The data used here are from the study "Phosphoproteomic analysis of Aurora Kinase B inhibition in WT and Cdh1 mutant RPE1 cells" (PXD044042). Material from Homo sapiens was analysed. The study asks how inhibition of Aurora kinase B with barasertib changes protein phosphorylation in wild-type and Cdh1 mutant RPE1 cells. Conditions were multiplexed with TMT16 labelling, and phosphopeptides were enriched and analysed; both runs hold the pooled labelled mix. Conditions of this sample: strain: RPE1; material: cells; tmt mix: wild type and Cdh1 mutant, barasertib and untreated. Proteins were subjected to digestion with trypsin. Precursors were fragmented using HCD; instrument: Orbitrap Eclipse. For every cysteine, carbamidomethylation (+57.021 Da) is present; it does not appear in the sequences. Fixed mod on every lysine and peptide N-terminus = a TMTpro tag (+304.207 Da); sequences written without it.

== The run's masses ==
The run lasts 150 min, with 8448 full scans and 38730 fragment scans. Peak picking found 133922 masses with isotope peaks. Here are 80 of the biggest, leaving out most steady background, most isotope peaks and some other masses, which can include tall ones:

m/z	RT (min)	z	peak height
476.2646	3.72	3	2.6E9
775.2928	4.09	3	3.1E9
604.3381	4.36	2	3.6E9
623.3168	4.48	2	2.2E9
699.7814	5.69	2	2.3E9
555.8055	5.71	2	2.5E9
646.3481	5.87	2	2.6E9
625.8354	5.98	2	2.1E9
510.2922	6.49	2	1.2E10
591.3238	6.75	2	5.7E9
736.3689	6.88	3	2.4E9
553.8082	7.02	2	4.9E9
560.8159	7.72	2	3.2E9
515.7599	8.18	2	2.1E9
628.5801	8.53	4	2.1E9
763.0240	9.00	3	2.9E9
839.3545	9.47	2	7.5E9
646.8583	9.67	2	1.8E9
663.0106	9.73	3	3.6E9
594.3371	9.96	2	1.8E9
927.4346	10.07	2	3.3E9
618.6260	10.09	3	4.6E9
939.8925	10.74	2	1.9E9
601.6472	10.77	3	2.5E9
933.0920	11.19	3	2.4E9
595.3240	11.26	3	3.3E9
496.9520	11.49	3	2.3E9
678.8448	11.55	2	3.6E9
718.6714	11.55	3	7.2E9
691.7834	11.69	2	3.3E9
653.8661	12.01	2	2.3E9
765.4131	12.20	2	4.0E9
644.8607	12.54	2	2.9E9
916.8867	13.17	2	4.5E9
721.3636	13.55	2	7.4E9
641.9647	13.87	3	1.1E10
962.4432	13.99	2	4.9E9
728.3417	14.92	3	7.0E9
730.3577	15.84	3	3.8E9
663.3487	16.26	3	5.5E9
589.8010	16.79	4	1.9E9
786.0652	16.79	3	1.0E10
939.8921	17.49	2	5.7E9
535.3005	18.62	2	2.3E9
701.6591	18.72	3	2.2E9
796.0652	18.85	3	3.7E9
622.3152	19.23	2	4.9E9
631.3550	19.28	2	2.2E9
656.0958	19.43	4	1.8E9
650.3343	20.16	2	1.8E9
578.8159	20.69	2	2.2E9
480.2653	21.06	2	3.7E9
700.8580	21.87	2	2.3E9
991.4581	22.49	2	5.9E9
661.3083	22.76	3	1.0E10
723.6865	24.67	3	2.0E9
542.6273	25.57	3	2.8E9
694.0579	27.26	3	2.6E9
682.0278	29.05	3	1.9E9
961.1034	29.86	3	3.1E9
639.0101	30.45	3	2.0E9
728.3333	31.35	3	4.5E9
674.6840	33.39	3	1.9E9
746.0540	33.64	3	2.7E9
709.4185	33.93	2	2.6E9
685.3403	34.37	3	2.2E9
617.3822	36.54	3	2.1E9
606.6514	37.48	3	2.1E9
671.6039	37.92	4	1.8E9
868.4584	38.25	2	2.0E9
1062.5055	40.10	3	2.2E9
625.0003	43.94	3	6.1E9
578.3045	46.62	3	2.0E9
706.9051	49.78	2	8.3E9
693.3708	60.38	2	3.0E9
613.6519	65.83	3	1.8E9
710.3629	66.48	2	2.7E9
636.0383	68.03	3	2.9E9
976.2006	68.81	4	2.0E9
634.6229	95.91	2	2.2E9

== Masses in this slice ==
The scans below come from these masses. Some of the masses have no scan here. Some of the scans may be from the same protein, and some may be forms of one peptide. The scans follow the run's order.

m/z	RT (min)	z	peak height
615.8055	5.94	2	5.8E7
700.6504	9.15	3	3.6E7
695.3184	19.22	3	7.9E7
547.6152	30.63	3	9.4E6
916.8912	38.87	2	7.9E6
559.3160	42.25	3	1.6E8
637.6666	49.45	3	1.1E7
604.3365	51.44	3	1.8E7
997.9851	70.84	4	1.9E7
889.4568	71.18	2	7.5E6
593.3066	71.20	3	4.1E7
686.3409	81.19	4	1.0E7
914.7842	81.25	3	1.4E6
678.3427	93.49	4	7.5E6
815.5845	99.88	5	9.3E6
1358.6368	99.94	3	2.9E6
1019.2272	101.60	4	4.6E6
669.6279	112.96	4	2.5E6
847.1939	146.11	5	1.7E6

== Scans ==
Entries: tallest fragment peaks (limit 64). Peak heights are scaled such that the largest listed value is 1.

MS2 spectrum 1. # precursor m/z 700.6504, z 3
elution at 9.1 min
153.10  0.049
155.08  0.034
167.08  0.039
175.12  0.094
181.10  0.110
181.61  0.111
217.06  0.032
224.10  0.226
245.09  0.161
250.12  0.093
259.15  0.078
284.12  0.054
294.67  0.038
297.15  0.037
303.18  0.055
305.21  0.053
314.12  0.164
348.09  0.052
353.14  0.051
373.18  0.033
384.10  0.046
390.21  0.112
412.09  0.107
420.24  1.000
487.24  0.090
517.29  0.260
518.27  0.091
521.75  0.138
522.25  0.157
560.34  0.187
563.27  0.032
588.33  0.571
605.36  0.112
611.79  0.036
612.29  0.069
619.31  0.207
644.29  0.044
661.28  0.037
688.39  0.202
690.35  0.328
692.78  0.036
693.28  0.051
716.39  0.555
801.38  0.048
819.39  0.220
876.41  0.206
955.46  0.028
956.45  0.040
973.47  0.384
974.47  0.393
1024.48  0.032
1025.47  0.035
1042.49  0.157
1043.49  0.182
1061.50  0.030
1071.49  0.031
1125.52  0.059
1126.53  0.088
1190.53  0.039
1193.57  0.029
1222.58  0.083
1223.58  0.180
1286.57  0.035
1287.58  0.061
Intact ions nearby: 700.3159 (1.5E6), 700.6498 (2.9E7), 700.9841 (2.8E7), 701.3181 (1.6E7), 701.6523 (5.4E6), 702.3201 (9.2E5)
Fragment matches: 175.12 is y1+, 303.18 is y3+, 390.21 is y4+, 518.27 is y5+, 619.31 is y6+, 690.35 is y7+, 819.39 is y8+, 876.41 is y9+, 973.47 is y10+, 487.24 is y10++, 692.78 is y13++, 420.24 is b1+, 517.29 is b2+, 588.33 is b3+, 716.39 is b4+, 373.18 is y4-NH3+, 801.38 is y8-H2O+, 955.46 is y10-H2O+, 1042.49 is y11-H3PO4+, 521.75 is y11-H3PO4++, 1286.57 is y13-H3PO4+, 560.34 is a3+, 688.39 is a4+, 155.08 is internal PG, 245.09 is internal PM[Oxidation], 284.12 is internal PGE, 297.15 is internal PAQ, 412.09 is internal PM[Oxidation]S[Phospho], 305.21 is cleaved tag, 522.25 is y11-H3PO4++ 13C, 693.28 is y13++ 13C, 974.47 is y10+ 13C, 1043.49 is y11-H3PO4+ 13C
Peptide call: DPAQPM[Oxidation]S[Phospho]PGEATQSGAR [0.99]

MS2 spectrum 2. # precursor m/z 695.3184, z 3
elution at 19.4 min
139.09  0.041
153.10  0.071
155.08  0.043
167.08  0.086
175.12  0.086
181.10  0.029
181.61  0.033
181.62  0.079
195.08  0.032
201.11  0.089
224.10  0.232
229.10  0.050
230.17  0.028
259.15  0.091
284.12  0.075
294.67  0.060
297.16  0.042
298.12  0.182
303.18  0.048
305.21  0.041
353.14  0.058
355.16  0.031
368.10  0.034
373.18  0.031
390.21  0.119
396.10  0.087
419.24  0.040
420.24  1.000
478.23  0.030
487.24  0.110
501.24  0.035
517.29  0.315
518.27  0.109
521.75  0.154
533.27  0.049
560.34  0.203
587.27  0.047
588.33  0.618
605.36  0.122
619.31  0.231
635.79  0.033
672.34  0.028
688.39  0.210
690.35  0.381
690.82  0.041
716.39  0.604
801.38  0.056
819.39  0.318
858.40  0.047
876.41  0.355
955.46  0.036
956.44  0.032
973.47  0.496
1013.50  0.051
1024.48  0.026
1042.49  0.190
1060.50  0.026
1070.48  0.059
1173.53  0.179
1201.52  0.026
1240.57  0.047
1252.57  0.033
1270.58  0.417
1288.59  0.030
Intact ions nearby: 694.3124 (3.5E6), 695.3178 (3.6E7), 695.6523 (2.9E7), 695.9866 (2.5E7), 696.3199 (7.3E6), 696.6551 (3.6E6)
Against scan 1, this peptide measures about 16.00 Da lighter. The peaks in common include scan 1's y4+, y5+, y6+, y7+, y8+, y9+, y10+ and y10++.
Fragment matches: 175.12 is y1+, 303.18 is y3+, 390.21 is y4+, 518.27 is y5+, 619.31 is y6+, 690.35 is y7+, 819.39 is y8+, 876.41 is y9+, 973.47 is y10+, 487.24 is y10++, 420.24 is b1+, 517.29 is b2+, 588.33 is b3+, 716.39 is b4+, 373.18 is y4-NH3+, 501.24 is y5-NH3+, 672.34 is y7-H2O+, 801.38 is y8-H2O+, 858.40 is y9-H2O+, 955.46 is y10-H2O+, 956.44 is y10-NH3+, 478.23 is y10-H2O++, 1042.49 is y11-H3PO4+, 521.75 is y11-H3PO4++, 1173.53 is y12-H3PO4+, 587.27 is y12-H3PO4++, 1270.58 is y13-H3PO4+, 635.79 is y13-H3PO4++, 1013.50 is b7-H3PO4+, 560.34 is a3+, 688.39 is a4+, 155.08 is internal PG, 201.11 is internal PM-CO, 229.10 is internal PM, 284.12 is internal PGE, 297.16 is internal PAQ, 355.16 is internal PGEA, 396.10 is internal PMS[Phospho], 305.21 is cleaved tag
Peptide call: DPAQPMS[Phospho]PGEATQSGAR [0.99]

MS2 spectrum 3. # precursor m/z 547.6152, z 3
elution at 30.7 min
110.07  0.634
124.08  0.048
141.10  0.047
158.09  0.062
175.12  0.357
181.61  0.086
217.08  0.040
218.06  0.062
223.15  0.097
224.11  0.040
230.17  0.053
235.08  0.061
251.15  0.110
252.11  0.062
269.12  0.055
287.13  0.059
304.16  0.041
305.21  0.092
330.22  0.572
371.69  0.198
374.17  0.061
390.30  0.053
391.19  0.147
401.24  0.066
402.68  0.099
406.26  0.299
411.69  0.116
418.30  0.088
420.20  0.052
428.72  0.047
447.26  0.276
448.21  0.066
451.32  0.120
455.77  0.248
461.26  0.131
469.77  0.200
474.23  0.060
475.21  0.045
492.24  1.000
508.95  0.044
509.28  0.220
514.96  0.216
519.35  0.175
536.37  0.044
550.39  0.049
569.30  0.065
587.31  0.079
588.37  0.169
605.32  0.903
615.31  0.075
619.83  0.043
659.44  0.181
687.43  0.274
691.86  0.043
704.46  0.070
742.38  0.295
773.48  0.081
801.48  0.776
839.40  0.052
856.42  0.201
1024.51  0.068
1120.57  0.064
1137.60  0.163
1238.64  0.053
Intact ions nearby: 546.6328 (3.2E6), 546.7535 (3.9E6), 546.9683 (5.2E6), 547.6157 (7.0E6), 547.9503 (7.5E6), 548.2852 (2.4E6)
Fragment matches: 175.12 is y1+, 304.16 is y2+, 391.19 is y3+, 492.24 is y4+, 605.32 is y5+, 742.38 is y6+, 371.69 is y6++, 856.42 is y7+, 428.72 is y7++, 406.26 is b1+, 519.35 is b2+, 158.09 is y1-NH3+, 287.13 is y2-NH3+, 374.17 is y3-NH3+, 474.23 is y4-H2O+, 475.21 is y4-NH3+, 587.31 is y5-H2O+, 839.40 is y7-NH3+, 420.20 is y7-NH3++, 1024.51 is y9-H3PO4+, 1137.60 is y10-H3PO4+, 569.30 is y10-H3PO4++, 588.37 is b3-H3PO4+, 687.43 is b4-H3PO4+, 801.48 is b5-H3PO4+, 469.77 is b6-H3PO4++, 514.96 is precursor-H3PO4+++, 217.08 is internal SE, 223.15 is internal HL-CO, 224.11 is internal NH-CO, 251.15 is internal HL, 252.11 is internal NH, 110.07 is imm H, 305.21 is cleaved tag
Peptide call: TLS[Phospho]VNHLTSER [0.99]

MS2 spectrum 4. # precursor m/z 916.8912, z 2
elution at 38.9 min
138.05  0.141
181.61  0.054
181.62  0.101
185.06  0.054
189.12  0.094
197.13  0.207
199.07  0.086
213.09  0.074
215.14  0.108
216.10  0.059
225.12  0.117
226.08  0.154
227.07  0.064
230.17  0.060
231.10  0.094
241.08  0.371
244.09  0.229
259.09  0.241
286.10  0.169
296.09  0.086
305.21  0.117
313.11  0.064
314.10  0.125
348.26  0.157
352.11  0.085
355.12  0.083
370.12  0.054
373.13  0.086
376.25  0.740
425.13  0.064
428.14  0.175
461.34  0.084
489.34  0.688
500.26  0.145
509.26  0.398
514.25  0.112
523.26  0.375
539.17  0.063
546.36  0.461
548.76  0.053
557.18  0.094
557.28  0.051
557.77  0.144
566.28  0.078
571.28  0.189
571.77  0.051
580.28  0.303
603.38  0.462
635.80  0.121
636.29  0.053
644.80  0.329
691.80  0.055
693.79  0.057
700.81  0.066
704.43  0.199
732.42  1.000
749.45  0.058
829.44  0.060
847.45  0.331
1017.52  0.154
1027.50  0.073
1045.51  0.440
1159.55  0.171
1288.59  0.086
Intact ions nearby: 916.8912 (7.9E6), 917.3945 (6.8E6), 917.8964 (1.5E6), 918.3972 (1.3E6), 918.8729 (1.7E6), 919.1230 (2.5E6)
Fragment matches: 189.12 is y2+, 376.25 is b1+, 489.34 is b2+, 546.36 is b3+, 603.38 is b4+, 732.42 is b5+, 847.45 is b6+, 829.44 is b6-H2O+, 1045.51 is b8-H3PO4+, 1159.55 is b9-H3PO4+, 1288.59 is b10-H3PO4+, 348.26 is a1+, 461.34 is a2+, 704.43 is a5+, 216.10 is internal EN-CO, 226.08 is internal EN-H2O, 231.10 is internal EE-CO, 241.08 is internal EE-H2O, 244.09 is internal EN, 259.09 is internal EE, 355.12 is internal ENE-H2O, 373.13 is internal ENE, 305.21 is cleaved tag
Peptide call: ALGGEDS[Phospho]ENEEELG [0.99]

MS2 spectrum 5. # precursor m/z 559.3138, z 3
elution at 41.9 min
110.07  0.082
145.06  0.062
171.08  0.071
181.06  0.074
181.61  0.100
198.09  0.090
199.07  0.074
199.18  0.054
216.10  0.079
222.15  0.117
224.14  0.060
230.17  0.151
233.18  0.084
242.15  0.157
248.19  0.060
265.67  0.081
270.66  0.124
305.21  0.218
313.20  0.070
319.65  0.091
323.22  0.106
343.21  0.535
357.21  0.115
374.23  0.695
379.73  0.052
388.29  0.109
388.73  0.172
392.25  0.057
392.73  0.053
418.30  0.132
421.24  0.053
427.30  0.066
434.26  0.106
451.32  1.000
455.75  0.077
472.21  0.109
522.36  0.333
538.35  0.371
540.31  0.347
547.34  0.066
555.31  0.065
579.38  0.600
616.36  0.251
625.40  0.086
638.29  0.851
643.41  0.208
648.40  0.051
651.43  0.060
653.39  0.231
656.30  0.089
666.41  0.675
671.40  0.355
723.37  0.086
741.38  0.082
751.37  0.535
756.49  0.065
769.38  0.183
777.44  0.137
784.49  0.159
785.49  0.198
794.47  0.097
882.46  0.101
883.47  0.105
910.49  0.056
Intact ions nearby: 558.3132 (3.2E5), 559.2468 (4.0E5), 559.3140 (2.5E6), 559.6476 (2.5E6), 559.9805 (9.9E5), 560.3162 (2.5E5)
Fragment matches: 451.32 is y1+, 522.36 is y2+, 579.38 is y3+, 666.41 is y4+, 794.47 is y5+, 472.21 is b1+, 656.30 is b3+, 769.38 is b4+, 882.46 is b5+, 648.40 is y4-H2O+, 777.44 is y5-NH3+, 388.73 is y5-H2O++, 638.29 is b3-H2O+, 671.40 is b4-H3PO4+, 751.37 is b4-H2O+, 784.49 is b5-H3PO4+, 741.38 is a4+, 145.06 is internal SG, 198.09 is internal QS-H2O, 216.10 is internal QS, 242.15 is internal LQ, 305.21 is cleaved tag, 883.47 is b5+ 13C
Peptide call: S[Phospho]PSLLQSGAK [0.99]

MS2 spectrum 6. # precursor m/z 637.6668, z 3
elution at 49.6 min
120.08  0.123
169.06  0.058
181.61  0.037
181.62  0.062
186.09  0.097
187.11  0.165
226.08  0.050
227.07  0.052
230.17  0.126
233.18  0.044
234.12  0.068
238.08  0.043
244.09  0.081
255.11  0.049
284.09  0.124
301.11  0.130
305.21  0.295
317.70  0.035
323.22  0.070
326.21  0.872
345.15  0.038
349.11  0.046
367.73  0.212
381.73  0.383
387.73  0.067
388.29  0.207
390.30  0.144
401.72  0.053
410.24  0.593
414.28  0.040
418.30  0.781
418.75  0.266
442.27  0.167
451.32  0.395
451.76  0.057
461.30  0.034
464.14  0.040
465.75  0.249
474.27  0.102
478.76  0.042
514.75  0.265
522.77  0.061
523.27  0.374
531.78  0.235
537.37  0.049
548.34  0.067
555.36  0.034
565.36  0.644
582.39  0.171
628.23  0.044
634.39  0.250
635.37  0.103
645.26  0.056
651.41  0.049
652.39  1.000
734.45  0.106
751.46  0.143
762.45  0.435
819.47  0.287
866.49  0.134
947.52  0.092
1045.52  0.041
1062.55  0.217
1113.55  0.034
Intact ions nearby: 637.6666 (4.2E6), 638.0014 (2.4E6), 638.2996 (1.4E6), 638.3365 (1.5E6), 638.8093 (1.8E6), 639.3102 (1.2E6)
Fragment matches: 451.32 is y1+, 652.39 is y3+, 751.46 is y4+, 866.49 is y5+, 418.30 is b1+, 565.36 is b2+, 548.34 is y2-NH3+, 635.37 is y3-NH3+, 317.70 is y3-H2O++, 634.39 is b3-H3PO4+, 762.45 is b4-H3PO4+, 819.47 is b5-H3PO4+, 947.52 is b6-H3PO4+, 1062.55 is b7-H3PO4+, 390.30 is a1+, 537.37 is a2+, 186.09 is internal QG, 187.11 is internal VS, 244.09 is internal QD, 301.11 is internal GQD, 120.08 is imm F, 305.21 is cleaved tag
Peptide call: LFS[Phospho]QGQDVSNK [0.99]

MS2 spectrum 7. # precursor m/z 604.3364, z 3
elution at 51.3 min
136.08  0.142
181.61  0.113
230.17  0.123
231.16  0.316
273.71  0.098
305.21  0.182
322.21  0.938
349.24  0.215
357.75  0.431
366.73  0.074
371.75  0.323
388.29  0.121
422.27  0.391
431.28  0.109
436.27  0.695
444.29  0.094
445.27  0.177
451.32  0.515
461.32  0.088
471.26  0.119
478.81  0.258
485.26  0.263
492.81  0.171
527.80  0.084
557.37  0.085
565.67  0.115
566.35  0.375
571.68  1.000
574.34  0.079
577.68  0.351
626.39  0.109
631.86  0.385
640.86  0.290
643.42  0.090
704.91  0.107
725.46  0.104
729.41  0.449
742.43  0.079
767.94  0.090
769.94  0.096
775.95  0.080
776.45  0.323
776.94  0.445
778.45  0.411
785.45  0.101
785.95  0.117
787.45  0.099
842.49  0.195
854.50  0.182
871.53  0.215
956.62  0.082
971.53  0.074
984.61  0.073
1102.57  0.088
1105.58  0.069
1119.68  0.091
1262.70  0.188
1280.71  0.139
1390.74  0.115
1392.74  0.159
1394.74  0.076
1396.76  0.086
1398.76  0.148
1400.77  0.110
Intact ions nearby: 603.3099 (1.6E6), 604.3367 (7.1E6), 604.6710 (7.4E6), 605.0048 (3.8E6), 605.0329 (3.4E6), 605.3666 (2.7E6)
Fragment matches: 451.32 is y1+, 566.35 is y2+, 729.41 is y3+, 842.49 is y4+, 971.53 is y5+, 461.32 is b1+, 231.16 is b1++, 485.26 is b5++, 557.37 is b2-NH3+, 643.42 is b3-H3PO4+, 322.21 is b3-H3PO4++, 371.75 is b4-H3PO4++, 871.53 is b5-H3PO4+, 436.27 is b5-H3PO4++, 984.61 is b6-H3PO4+, 492.81 is b6-H3PO4++, 574.34 is b7-H3PO4++, 1262.70 is b8-H3PO4+, 631.86 is b8-H3PO4++, 571.68 is precursor-H3PO4+++, 136.08 is imm Y, 305.21 is cleaved tag
Peptide call: RLS[Phospho]VEIYDK [0.99]

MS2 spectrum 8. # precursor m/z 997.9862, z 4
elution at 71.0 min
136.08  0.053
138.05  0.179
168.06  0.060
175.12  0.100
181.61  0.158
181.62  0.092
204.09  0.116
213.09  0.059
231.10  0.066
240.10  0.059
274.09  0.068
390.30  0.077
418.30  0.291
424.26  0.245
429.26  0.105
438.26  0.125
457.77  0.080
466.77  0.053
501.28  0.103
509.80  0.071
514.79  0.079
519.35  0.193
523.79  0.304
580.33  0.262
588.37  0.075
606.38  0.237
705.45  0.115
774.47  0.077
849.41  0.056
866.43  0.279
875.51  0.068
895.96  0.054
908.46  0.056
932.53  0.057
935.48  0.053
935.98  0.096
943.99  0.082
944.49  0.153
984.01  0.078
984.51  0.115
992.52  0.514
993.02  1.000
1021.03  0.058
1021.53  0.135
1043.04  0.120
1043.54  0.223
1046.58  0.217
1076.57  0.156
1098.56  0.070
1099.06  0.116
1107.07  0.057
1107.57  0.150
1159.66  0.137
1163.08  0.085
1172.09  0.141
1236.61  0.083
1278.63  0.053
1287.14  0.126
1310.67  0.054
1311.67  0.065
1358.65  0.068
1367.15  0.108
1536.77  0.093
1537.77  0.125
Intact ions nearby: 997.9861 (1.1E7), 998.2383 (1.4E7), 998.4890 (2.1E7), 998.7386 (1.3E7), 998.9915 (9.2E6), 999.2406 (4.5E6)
Fragment matches: 175.12 is y1+, 866.43 is y7+, 1076.57 is y9+, 1310.67 is y11+, 1536.77 is y13+, 943.99 is y16++, 992.52 is y17++, 1043.04 is y18++, 1107.07 is y19++, 418.30 is b1+, 519.35 is b2+, 606.38 is b3+, 705.45 is b4+, 849.41 is y7-NH3+, 935.48 is y16-NH3++, 984.01 is y17-NH3++, 1098.56 is y19-NH3++, 1163.08 is y20-NH3++, 588.37 is b3-H2O+, 774.47 is b5-H3PO4+, 875.51 is b6-H3PO4+, 932.53 is b7-H3PO4+, 1046.58 is b8-H3PO4+, 1159.66 is b9-H3PO4+, 1367.15 is b22-NH3++, 390.30 is a1+, 213.09 is internal TE-H2O, 231.10 is internal TE, 136.08 is imm Y, 935.98 is y16-NH3++ 13C, 944.49 is y16++ 13C, 984.51 is y17-NH3++ 13C, 993.02 is y17++ 13C, 1043.54 is y18++ 13C, 1099.06 is y19-NH3++ 13C, 1311.67 is y11+ 13C, 1537.77 is y13+ 13C
Peptide call: ITSVS[Phospho]TGNLCTEEQTPPPRPEAYPIPTQTYTR [0.80]; else ITSVST[Phospho]GNLCTEEQTPPPRPEAYPIPTQTYTR [0.20]
Too few site-determining ions to place the modification firmly.

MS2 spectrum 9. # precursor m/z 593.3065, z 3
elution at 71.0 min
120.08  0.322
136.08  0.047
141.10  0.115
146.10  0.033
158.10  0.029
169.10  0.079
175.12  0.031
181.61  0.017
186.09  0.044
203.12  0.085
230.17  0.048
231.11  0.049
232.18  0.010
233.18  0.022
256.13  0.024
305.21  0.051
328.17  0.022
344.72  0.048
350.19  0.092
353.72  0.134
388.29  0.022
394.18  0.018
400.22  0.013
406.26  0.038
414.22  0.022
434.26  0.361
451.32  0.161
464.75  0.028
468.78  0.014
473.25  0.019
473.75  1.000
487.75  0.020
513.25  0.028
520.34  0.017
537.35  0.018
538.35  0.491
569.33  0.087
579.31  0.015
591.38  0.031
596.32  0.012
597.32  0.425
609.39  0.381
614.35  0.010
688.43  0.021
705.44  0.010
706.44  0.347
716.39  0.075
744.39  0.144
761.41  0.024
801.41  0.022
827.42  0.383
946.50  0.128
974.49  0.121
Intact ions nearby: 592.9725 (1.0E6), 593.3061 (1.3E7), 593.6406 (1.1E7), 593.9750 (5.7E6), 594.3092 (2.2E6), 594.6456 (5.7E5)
Fragment matches: 451.32 is y1+, 538.35 is y2+, 609.39 is y3+, 706.44 is y4+, 353.72 is y4++, 434.26 is b1+, 597.32 is b2+, 744.39 is b3+, 520.34 is y2-H2O+, 591.38 is y3-H2O+, 688.43 is y4-H2O+, 344.72 is y4-H2O++, 468.78 is y6-H3PO4++, 579.31 is b2-H2O+, 827.42 is b4-H3PO4+, 974.49 is b5-H3PO4+, 406.26 is a1+, 569.33 is a2+, 716.39 is a3+, 141.10 is internal PA-CO, 169.10 is internal PA, 256.13 is internal PAS, 120.08 is imm F, 136.08 is imm Y, 305.21 is cleaved tag
Peptide call: EYFT[Phospho]FPASK [0.99]

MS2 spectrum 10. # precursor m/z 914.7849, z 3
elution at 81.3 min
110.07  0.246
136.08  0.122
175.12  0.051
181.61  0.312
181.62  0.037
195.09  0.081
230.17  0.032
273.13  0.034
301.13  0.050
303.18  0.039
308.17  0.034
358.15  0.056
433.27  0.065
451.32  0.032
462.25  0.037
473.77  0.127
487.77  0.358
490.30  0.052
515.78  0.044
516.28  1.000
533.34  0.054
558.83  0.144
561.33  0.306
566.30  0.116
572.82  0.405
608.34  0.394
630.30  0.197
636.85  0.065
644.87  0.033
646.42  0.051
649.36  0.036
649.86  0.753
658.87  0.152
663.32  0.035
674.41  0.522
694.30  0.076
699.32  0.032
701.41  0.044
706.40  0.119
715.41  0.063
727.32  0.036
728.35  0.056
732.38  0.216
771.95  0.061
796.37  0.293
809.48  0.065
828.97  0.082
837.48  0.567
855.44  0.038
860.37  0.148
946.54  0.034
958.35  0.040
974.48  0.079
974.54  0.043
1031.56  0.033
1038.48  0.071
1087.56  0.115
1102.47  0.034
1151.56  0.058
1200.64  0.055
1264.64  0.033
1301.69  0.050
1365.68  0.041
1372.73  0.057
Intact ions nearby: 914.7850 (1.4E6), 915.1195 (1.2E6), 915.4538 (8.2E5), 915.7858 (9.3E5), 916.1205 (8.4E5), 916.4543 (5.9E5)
Fragment matches: 175.12 is y1+, 303.18 is y2+, 694.30 is y5+, 958.35 is y7+, 433.27 is b1+, 490.30 is b2+, 561.33 is b3+, 674.41 is b4+, 837.48 is b5+, 974.54 is b6+, 487.77 is b6++, 1031.56 is b7+, 516.28 is b7++, 572.82 is b8++, 608.34 is b9++, 658.87 is b10++, 715.41 is b11++, 771.95 is b12++, 828.97 is b13++, 630.30 is y5-CH4SO+, 860.37 is y7-H3PO4+, 1102.47 is y9-H3PO4+, 649.86 is b10-H2O++, 706.40 is b11-H2O++, 533.34 is a3+, 646.42 is a4+, 809.48 is a5+, 946.54 is a6+, 195.09 is internal HG, 273.13 is internal YH-CO, 301.13 is internal YH, 308.17 is internal HGL, 358.15 is internal YHG, 110.07 is imm H, 136.08 is imm Y
Peptide call: QGAIYHGLATLLNQPS[Phospho]PM[Oxidation]M[Oxidation]QR [0.99]

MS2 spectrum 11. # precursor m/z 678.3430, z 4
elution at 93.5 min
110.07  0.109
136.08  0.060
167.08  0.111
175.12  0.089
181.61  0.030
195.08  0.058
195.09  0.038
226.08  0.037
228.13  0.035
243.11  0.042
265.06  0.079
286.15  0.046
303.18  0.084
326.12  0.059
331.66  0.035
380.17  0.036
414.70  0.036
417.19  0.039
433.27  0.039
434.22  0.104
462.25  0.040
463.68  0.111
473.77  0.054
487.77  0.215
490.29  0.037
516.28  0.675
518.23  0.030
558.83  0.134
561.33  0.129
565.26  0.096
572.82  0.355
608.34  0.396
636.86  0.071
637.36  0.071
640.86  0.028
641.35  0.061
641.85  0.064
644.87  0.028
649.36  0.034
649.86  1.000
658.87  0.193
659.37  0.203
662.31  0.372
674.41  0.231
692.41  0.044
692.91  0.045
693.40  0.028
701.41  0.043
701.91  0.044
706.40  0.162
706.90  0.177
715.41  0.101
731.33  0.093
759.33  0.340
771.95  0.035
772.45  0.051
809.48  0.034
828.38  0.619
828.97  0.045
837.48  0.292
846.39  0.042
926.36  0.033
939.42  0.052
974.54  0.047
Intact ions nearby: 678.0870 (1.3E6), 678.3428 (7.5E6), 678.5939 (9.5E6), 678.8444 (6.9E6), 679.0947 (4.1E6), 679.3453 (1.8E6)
Relative to scan 10, this peptide measures about 31.99 Da lighter. Shared peaks include that scan's b8++, b9++, b10++, b11++, b12++, b13++, y1+ and y2+. Moved by the same mass: that scan's y5+ to 662.31, y7+ to 926.36.
Fragment matches: 175.12 is y1+, 303.18 is y2+, 434.22 is y3+, 565.26 is y4+, 662.31 is y5+, 331.66 is y5++, 926.36 is y7+, 463.68 is y7++, 433.27 is b1+, 490.29 is b2+, 561.33 is b3+, 674.41 is b4+, 837.48 is b5+, 974.54 is b6+, 487.77 is b6++, 516.28 is b7++, 572.82 is b8++, 608.34 is b9++, 658.87 is b10++, 715.41 is b11++, 771.95 is b12++, 828.97 is b13++, 286.15 is y2-NH3+, 417.19 is y3-NH3+, 731.33 is y6-H3PO4+, 828.38 is y7-H3PO4+, 414.70 is y7-H3PO4++, 649.86 is b10-H2O++, 706.40 is b11-H2O++, 809.48 is a5+, 195.09 is internal HG, 228.13 is internal LN, 243.11 is internal NQ, 265.06 is internal PS[Phospho], 110.07 is imm H, 136.08 is imm Y, 659.37 is b10++ 13C, 706.90 is b11-H2O++ 13C, 772.45 is b12++ 13C
Peptide call: QGAIYHGLATLLNQPS[Phospho]PMMQR [0.99]

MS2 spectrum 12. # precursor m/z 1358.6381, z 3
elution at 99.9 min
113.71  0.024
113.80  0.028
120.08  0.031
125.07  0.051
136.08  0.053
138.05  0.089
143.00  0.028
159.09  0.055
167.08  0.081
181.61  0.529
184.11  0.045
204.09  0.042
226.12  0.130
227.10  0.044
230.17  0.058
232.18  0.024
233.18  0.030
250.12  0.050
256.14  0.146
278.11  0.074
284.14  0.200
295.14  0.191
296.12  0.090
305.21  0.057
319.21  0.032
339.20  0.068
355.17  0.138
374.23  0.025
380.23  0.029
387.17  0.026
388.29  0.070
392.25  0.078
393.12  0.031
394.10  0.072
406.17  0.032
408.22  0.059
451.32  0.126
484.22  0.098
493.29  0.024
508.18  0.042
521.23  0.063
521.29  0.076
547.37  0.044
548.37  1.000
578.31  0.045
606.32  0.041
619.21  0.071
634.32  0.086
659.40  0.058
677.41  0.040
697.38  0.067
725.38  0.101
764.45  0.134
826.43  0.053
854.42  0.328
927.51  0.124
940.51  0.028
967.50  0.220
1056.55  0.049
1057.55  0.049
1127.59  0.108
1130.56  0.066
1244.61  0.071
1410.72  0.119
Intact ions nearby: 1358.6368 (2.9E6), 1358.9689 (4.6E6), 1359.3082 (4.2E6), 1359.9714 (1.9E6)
Fragment matches: 451.32 is y1+, 548.37 is y2+, 677.41 is y3+, 764.45 is y4+, 927.51 is y5+, 1056.55 is y6+, 1127.59 is y7+, 1410.72 is y9+, 826.43 is y11++, 392.25 is b1+, 521.29 is b2+, 578.31 is b3+, 725.38 is b4+, 854.42 is b5+, 967.50 is b6+, 1130.56 is b7+, 1244.61 is b8+, 659.40 is y3-H2O+, 493.29 is a2+, 697.38 is a4+, 226.12 is internal PQ, 227.10 is internal PE, 250.12 is internal YN-CO, 256.14 is internal PW-CO, 278.11 is internal YN, 284.14 is internal PW, 339.20 is internal PQL, 355.17 is internal PWA, 387.17 is internal WAE, 393.12 is internal S[Phospho]PQ, 394.10 is internal PES[Phospho], 484.22 is internal PWAE, 619.21 is internal PES[Phospho]PQ, 120.08 is imm F, 136.08 is imm Y, 159.09 is imm W, 305.21 is cleaved tag, 1057.55 is y6+ 13C
Peptide call: SEGFELYNNSTQNGSPES[Phospho]PQLPWAEYSEPK [0.40]; else SEGFELYNNSTQNGS[Phospho]PESPQLPWAEYSEPK [0.40]; else SEGFELYNNS[Phospho]TQNGSPESPQLPWAEYSEPK [0.10]
Too few site-determining ions to place the modification firmly.

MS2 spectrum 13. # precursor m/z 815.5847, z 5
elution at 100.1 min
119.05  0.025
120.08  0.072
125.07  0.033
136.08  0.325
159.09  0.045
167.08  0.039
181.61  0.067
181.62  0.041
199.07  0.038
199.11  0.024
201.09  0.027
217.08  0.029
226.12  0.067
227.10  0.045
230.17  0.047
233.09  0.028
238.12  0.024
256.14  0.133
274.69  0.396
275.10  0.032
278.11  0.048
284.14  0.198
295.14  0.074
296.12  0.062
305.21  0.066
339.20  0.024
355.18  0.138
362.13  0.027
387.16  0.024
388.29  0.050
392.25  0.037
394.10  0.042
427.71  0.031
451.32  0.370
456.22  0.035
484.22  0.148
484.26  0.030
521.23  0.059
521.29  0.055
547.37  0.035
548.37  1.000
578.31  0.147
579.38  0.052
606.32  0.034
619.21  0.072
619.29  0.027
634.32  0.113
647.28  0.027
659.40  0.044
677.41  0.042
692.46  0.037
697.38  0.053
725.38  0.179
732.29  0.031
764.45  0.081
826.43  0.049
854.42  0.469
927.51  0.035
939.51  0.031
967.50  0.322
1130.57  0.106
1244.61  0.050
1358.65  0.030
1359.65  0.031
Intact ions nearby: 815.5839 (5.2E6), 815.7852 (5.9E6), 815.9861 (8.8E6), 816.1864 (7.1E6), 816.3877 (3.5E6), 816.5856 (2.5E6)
Fragment matches: 451.32 is y1+, 548.37 is y2+, 274.69 is y2++, 677.41 is y3+, 764.45 is y4+, 927.51 is y5+, 392.25 is b1+, 521.29 is b2+, 578.31 is b3+, 725.38 is b4+, 854.42 is b5+, 967.50 is b6+, 1130.57 is b7+, 1244.61 is b8+, 1358.65 is b9+, 659.40 is y3-H2O+, 697.38 is a4+, 826.43 is a5+, 939.51 is a6+, 199.07 is internal ES-H2O, 199.11 is internal PE-CO, 201.09 is internal AE, 217.08 is internal ES, 226.12 is internal PQ, 227.10 is internal PE, 256.14 is internal PW-CO, 278.11 is internal YN, 284.14 is internal PW, 339.20 is internal PQL, 355.18 is internal PWA, 387.16 is internal WAE, 394.10 is internal S[Phospho]PE, 484.22 is internal PWAE, 647.28 is internal PWAEY, 120.08 is imm F, 136.08 is imm Y, 159.09 is imm W, 305.21 is cleaved tag, 1359.65 is b9+ 13C
Peptide call: SEGFELYNNSTQNGS[Phospho]PESPQLPWAEYSEPK [0.40]; else SEGFELYNNSTQNGSPES[Phospho]PQLPWAEYSEPK [0.40]; else SEGFELYNNS[Phospho]TQNGSPESPQLPWAEYSEPK [0.10]; else SEGFELYNNST[Phospho]QNGSPESPQLPWAEYSEPK [0.05]
Too few site-determining ions to place the modification firmly.

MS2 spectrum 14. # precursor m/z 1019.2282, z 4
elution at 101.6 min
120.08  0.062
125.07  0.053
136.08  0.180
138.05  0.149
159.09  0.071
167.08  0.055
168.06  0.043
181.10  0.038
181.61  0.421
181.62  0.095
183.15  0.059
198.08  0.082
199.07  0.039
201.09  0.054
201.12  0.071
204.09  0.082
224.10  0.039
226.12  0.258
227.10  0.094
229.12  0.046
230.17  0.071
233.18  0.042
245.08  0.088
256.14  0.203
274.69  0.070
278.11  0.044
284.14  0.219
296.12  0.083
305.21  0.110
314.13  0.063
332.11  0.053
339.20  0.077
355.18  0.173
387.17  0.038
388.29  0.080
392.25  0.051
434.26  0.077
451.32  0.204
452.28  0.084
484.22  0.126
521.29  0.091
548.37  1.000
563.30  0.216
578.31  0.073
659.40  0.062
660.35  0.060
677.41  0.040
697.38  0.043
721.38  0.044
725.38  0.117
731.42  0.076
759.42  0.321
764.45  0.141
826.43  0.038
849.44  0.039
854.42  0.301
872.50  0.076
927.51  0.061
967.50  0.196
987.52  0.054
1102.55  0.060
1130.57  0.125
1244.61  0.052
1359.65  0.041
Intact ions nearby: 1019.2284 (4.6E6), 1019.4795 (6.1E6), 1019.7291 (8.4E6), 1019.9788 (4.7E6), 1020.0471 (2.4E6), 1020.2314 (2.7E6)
Fragment matches: 451.32 is y1+, 548.37 is y2+, 274.69 is y2++, 677.41 is y3+, 764.45 is y4+, 927.51 is y5+, 826.43 is y11++, 392.25 is b1+, 521.29 is b2+, 578.31 is b3+, 725.38 is b4+, 854.42 is b5+, 967.50 is b6+, 1130.57 is b7+, 1244.61 is b8+, 659.40 is y3-H2O+, 697.38 is a4+, 201.09 is internal AE, 226.12 is internal PQ, 227.10 is internal PE, 256.14 is internal PW-CO, 278.11 is internal YN, 284.14 is internal PW, 296.12 is internal PES-H2O, 314.13 is internal PES, 339.20 is internal PQL, 355.18 is internal PWA, 387.17 is internal WAE, 484.22 is internal PWAE, 120.08 is imm F, 136.08 is imm Y, 159.09 is imm W, 305.21 is cleaved tag
Peptide call: SEGFELYNNSTQNGS[Phospho]PESPQLPWAEYSEPK [0.40]; else SEGFELYNNSTQNGSPES[Phospho]PQLPWAEYSEPK [0.35]; else SEGFELYNNS[Phospho]TQNGSPESPQLPWAEYSEPK [0.10]; else another sequence or form [0.15]
Too few site-determining ions to place the modification firmly.

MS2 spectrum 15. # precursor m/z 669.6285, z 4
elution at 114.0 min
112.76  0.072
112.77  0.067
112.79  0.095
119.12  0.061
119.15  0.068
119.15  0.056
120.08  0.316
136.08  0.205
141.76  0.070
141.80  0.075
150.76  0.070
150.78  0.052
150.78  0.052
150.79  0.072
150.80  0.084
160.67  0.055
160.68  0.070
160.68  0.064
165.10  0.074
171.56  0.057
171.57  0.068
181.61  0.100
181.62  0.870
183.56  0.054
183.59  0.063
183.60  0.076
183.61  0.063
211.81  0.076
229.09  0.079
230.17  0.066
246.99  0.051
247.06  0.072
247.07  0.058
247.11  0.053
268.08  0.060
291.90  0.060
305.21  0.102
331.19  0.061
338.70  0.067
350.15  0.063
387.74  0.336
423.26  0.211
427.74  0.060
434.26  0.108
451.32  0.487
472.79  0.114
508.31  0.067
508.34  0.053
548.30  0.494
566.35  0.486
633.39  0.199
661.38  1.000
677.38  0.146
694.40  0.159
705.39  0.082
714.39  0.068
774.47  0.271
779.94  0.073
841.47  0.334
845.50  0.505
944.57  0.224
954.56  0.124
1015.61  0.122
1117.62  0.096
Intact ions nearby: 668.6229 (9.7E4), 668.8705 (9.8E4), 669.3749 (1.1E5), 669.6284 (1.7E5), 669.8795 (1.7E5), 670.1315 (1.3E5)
Fragment matches: 451.32 is y1+, 566.35 is y2+, 694.40 is y3+, 841.47 is y4+, 954.56 is y5+, 1117.62 is y6+, 434.26 is b1+, 548.30 is b2+, 661.38 is b3+, 774.47 is b4+, 845.50 is b5+, 944.57 is b6+, 1015.61 is b7+, 677.38 is y3-NH3+, 338.70 is y3-H2O++, 633.39 is a3+, 229.09 is internal NN, 120.08 is imm F, 136.08 is imm Y, 305.21 is cleaved tag
Peptide call: ENIIAVATTNNLYIFQDK [0.99]

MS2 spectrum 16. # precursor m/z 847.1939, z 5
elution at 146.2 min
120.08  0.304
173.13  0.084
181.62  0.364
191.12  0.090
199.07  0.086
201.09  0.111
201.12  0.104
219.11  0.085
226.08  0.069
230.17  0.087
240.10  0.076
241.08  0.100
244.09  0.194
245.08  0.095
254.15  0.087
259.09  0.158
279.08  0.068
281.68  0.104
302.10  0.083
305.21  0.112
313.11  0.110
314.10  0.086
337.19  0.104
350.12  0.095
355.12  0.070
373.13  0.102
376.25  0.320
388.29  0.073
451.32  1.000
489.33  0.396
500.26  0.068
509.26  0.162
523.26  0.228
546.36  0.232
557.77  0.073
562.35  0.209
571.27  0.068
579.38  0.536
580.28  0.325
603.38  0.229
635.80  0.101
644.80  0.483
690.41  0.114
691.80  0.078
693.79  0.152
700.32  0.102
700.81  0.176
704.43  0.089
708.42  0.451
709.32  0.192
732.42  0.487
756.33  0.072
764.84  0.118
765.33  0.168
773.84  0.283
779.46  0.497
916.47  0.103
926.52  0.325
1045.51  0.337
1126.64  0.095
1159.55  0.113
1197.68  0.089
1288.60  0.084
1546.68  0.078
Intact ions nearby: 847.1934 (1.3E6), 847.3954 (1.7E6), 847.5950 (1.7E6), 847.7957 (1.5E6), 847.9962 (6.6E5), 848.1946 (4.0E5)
Fragment matches: 451.32 is y1+, 579.38 is y2+, 708.42 is y3+, 779.46 is y4+, 926.52 is y5+, 1126.64 is y7+, 1197.68 is y8+, 376.25 is b1+, 489.33 is b2+, 546.36 is b3+, 603.38 is b4+, 732.42 is b5+, 562.35 is y2-NH3+, 281.68 is y2-NH3++, 690.41 is y3-H2O+, 916.47 is b7-H3PO4+, 1045.51 is b8-H3PO4+, 1159.55 is b9-H3PO4+, 1288.60 is b10-H3PO4+, 1546.68 is b12-H3PO4+, 704.43 is a5+, 173.13 is internal SL-CO, 191.12 is internal FA-CO, 201.09 is internal EA, 201.12 is internal SL, 219.11 is internal FA, 226.08 is internal EN-H2O, 241.08 is internal EE-H2O, 244.09 is internal EN, 245.08 is internal ED, 259.09 is internal EE, 279.08 is internal M[Oxidation]M, 302.10 is internal GED, 350.12 is internal AM[Oxidation]M, 355.12 is internal ENE-H2O, 373.13 is internal ENE, 120.08 is imm F, 305.21 is cleaved tag
Peptide call: ALGGEDS[Phospho]ENEEELGDEAM[Oxidation]MALDQSLASLFAEQK [0.50]; else ALGGEDS[Phospho]ENEEELGDEAMM[Oxidation]ALDQSLASLFAEQK [0.50]
Too few site-determining ions to place the modification firmly.

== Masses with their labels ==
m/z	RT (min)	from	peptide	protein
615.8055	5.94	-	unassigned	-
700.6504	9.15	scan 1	DPAQPM[Oxidation]S[Phospho]PGEATQSGAR	MYBBP1A
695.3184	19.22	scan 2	DPAQPMS[Phospho]PGEATQSGAR	MYBBP1A
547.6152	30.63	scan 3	TLS[Phospho]VNHLTSER	KCNK2
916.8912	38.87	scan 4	ALGGEDS[Phospho]ENEEELG	MYBBP1A
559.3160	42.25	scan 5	S[Phospho]PSLLQSGAK	MYBBP1A
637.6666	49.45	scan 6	LFS[Phospho]QGQDVSNK	AFDN
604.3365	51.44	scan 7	RLS[Phospho]VEIYDK	KCNK2
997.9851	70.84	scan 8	ITSVS[Phospho]TGNLCTEEQTPPPRPEAYPIPTQTYTR (site uncertain)	AFDN
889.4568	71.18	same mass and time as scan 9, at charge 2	EYFT[Phospho]FPASK	AFDN
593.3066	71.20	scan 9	EYFT[Phospho]FPASK	AFDN
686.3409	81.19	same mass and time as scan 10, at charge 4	QGAIYHGLATLLNQPS[Phospho]PM[Oxidation]M[Oxidation]QR	AFDN
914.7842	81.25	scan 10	QGAIYHGLATLLNQPS[Phospho]PM[Oxidation]M[Oxidation]QR	AFDN
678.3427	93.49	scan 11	QGAIYHGLATLLNQPS[Phospho]PMMQR	AFDN
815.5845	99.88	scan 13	SEGFELYNNSTQNGS[Phospho]PESPQLPWAEYSEPK (site uncertain)	AFDN
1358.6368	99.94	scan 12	SEGFELYNNSTQNGSPES[Phospho]PQLPWAEYSEPK (site uncertain)	AFDN
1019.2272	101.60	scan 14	SEGFELYNNSTQNGS[Phospho]PESPQLPWAEYSEPK (site uncertain)	AFDN
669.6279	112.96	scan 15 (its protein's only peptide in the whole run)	ENIIAVATTNNLYIFQDK	PPP2R2A (rests on one peptide)
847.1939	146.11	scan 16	ALGGEDS[Phospho]ENEEELGDEAM[Oxidation]MALDQSLASLFAEQK (site uncertain)	MYBBP1A

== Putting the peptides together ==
- Scans 1, 2, 4, 5 and 16: 4 peptides of Myb-binding protein 1A (MYBBP1A, Q9BQG0). These scans cover residues 5-21, 769-801 and 1308-1317 of its 1328 residues.
- Scans 3 and 7: 2 peptides of Potassium channel subfamily K member 2 (KCNK2, O95069). These scans cover residues 346-354 and 383-393 of its 426 residues.
- Scans 6, 8, 9, 10, 11, 12, 13 and 14: 5 peptides of Afadin (AFDN, P55196). These scans cover residues 1092-1112, 1126-1155, 1197-1237 and 1797-1807 of its 1824 residues.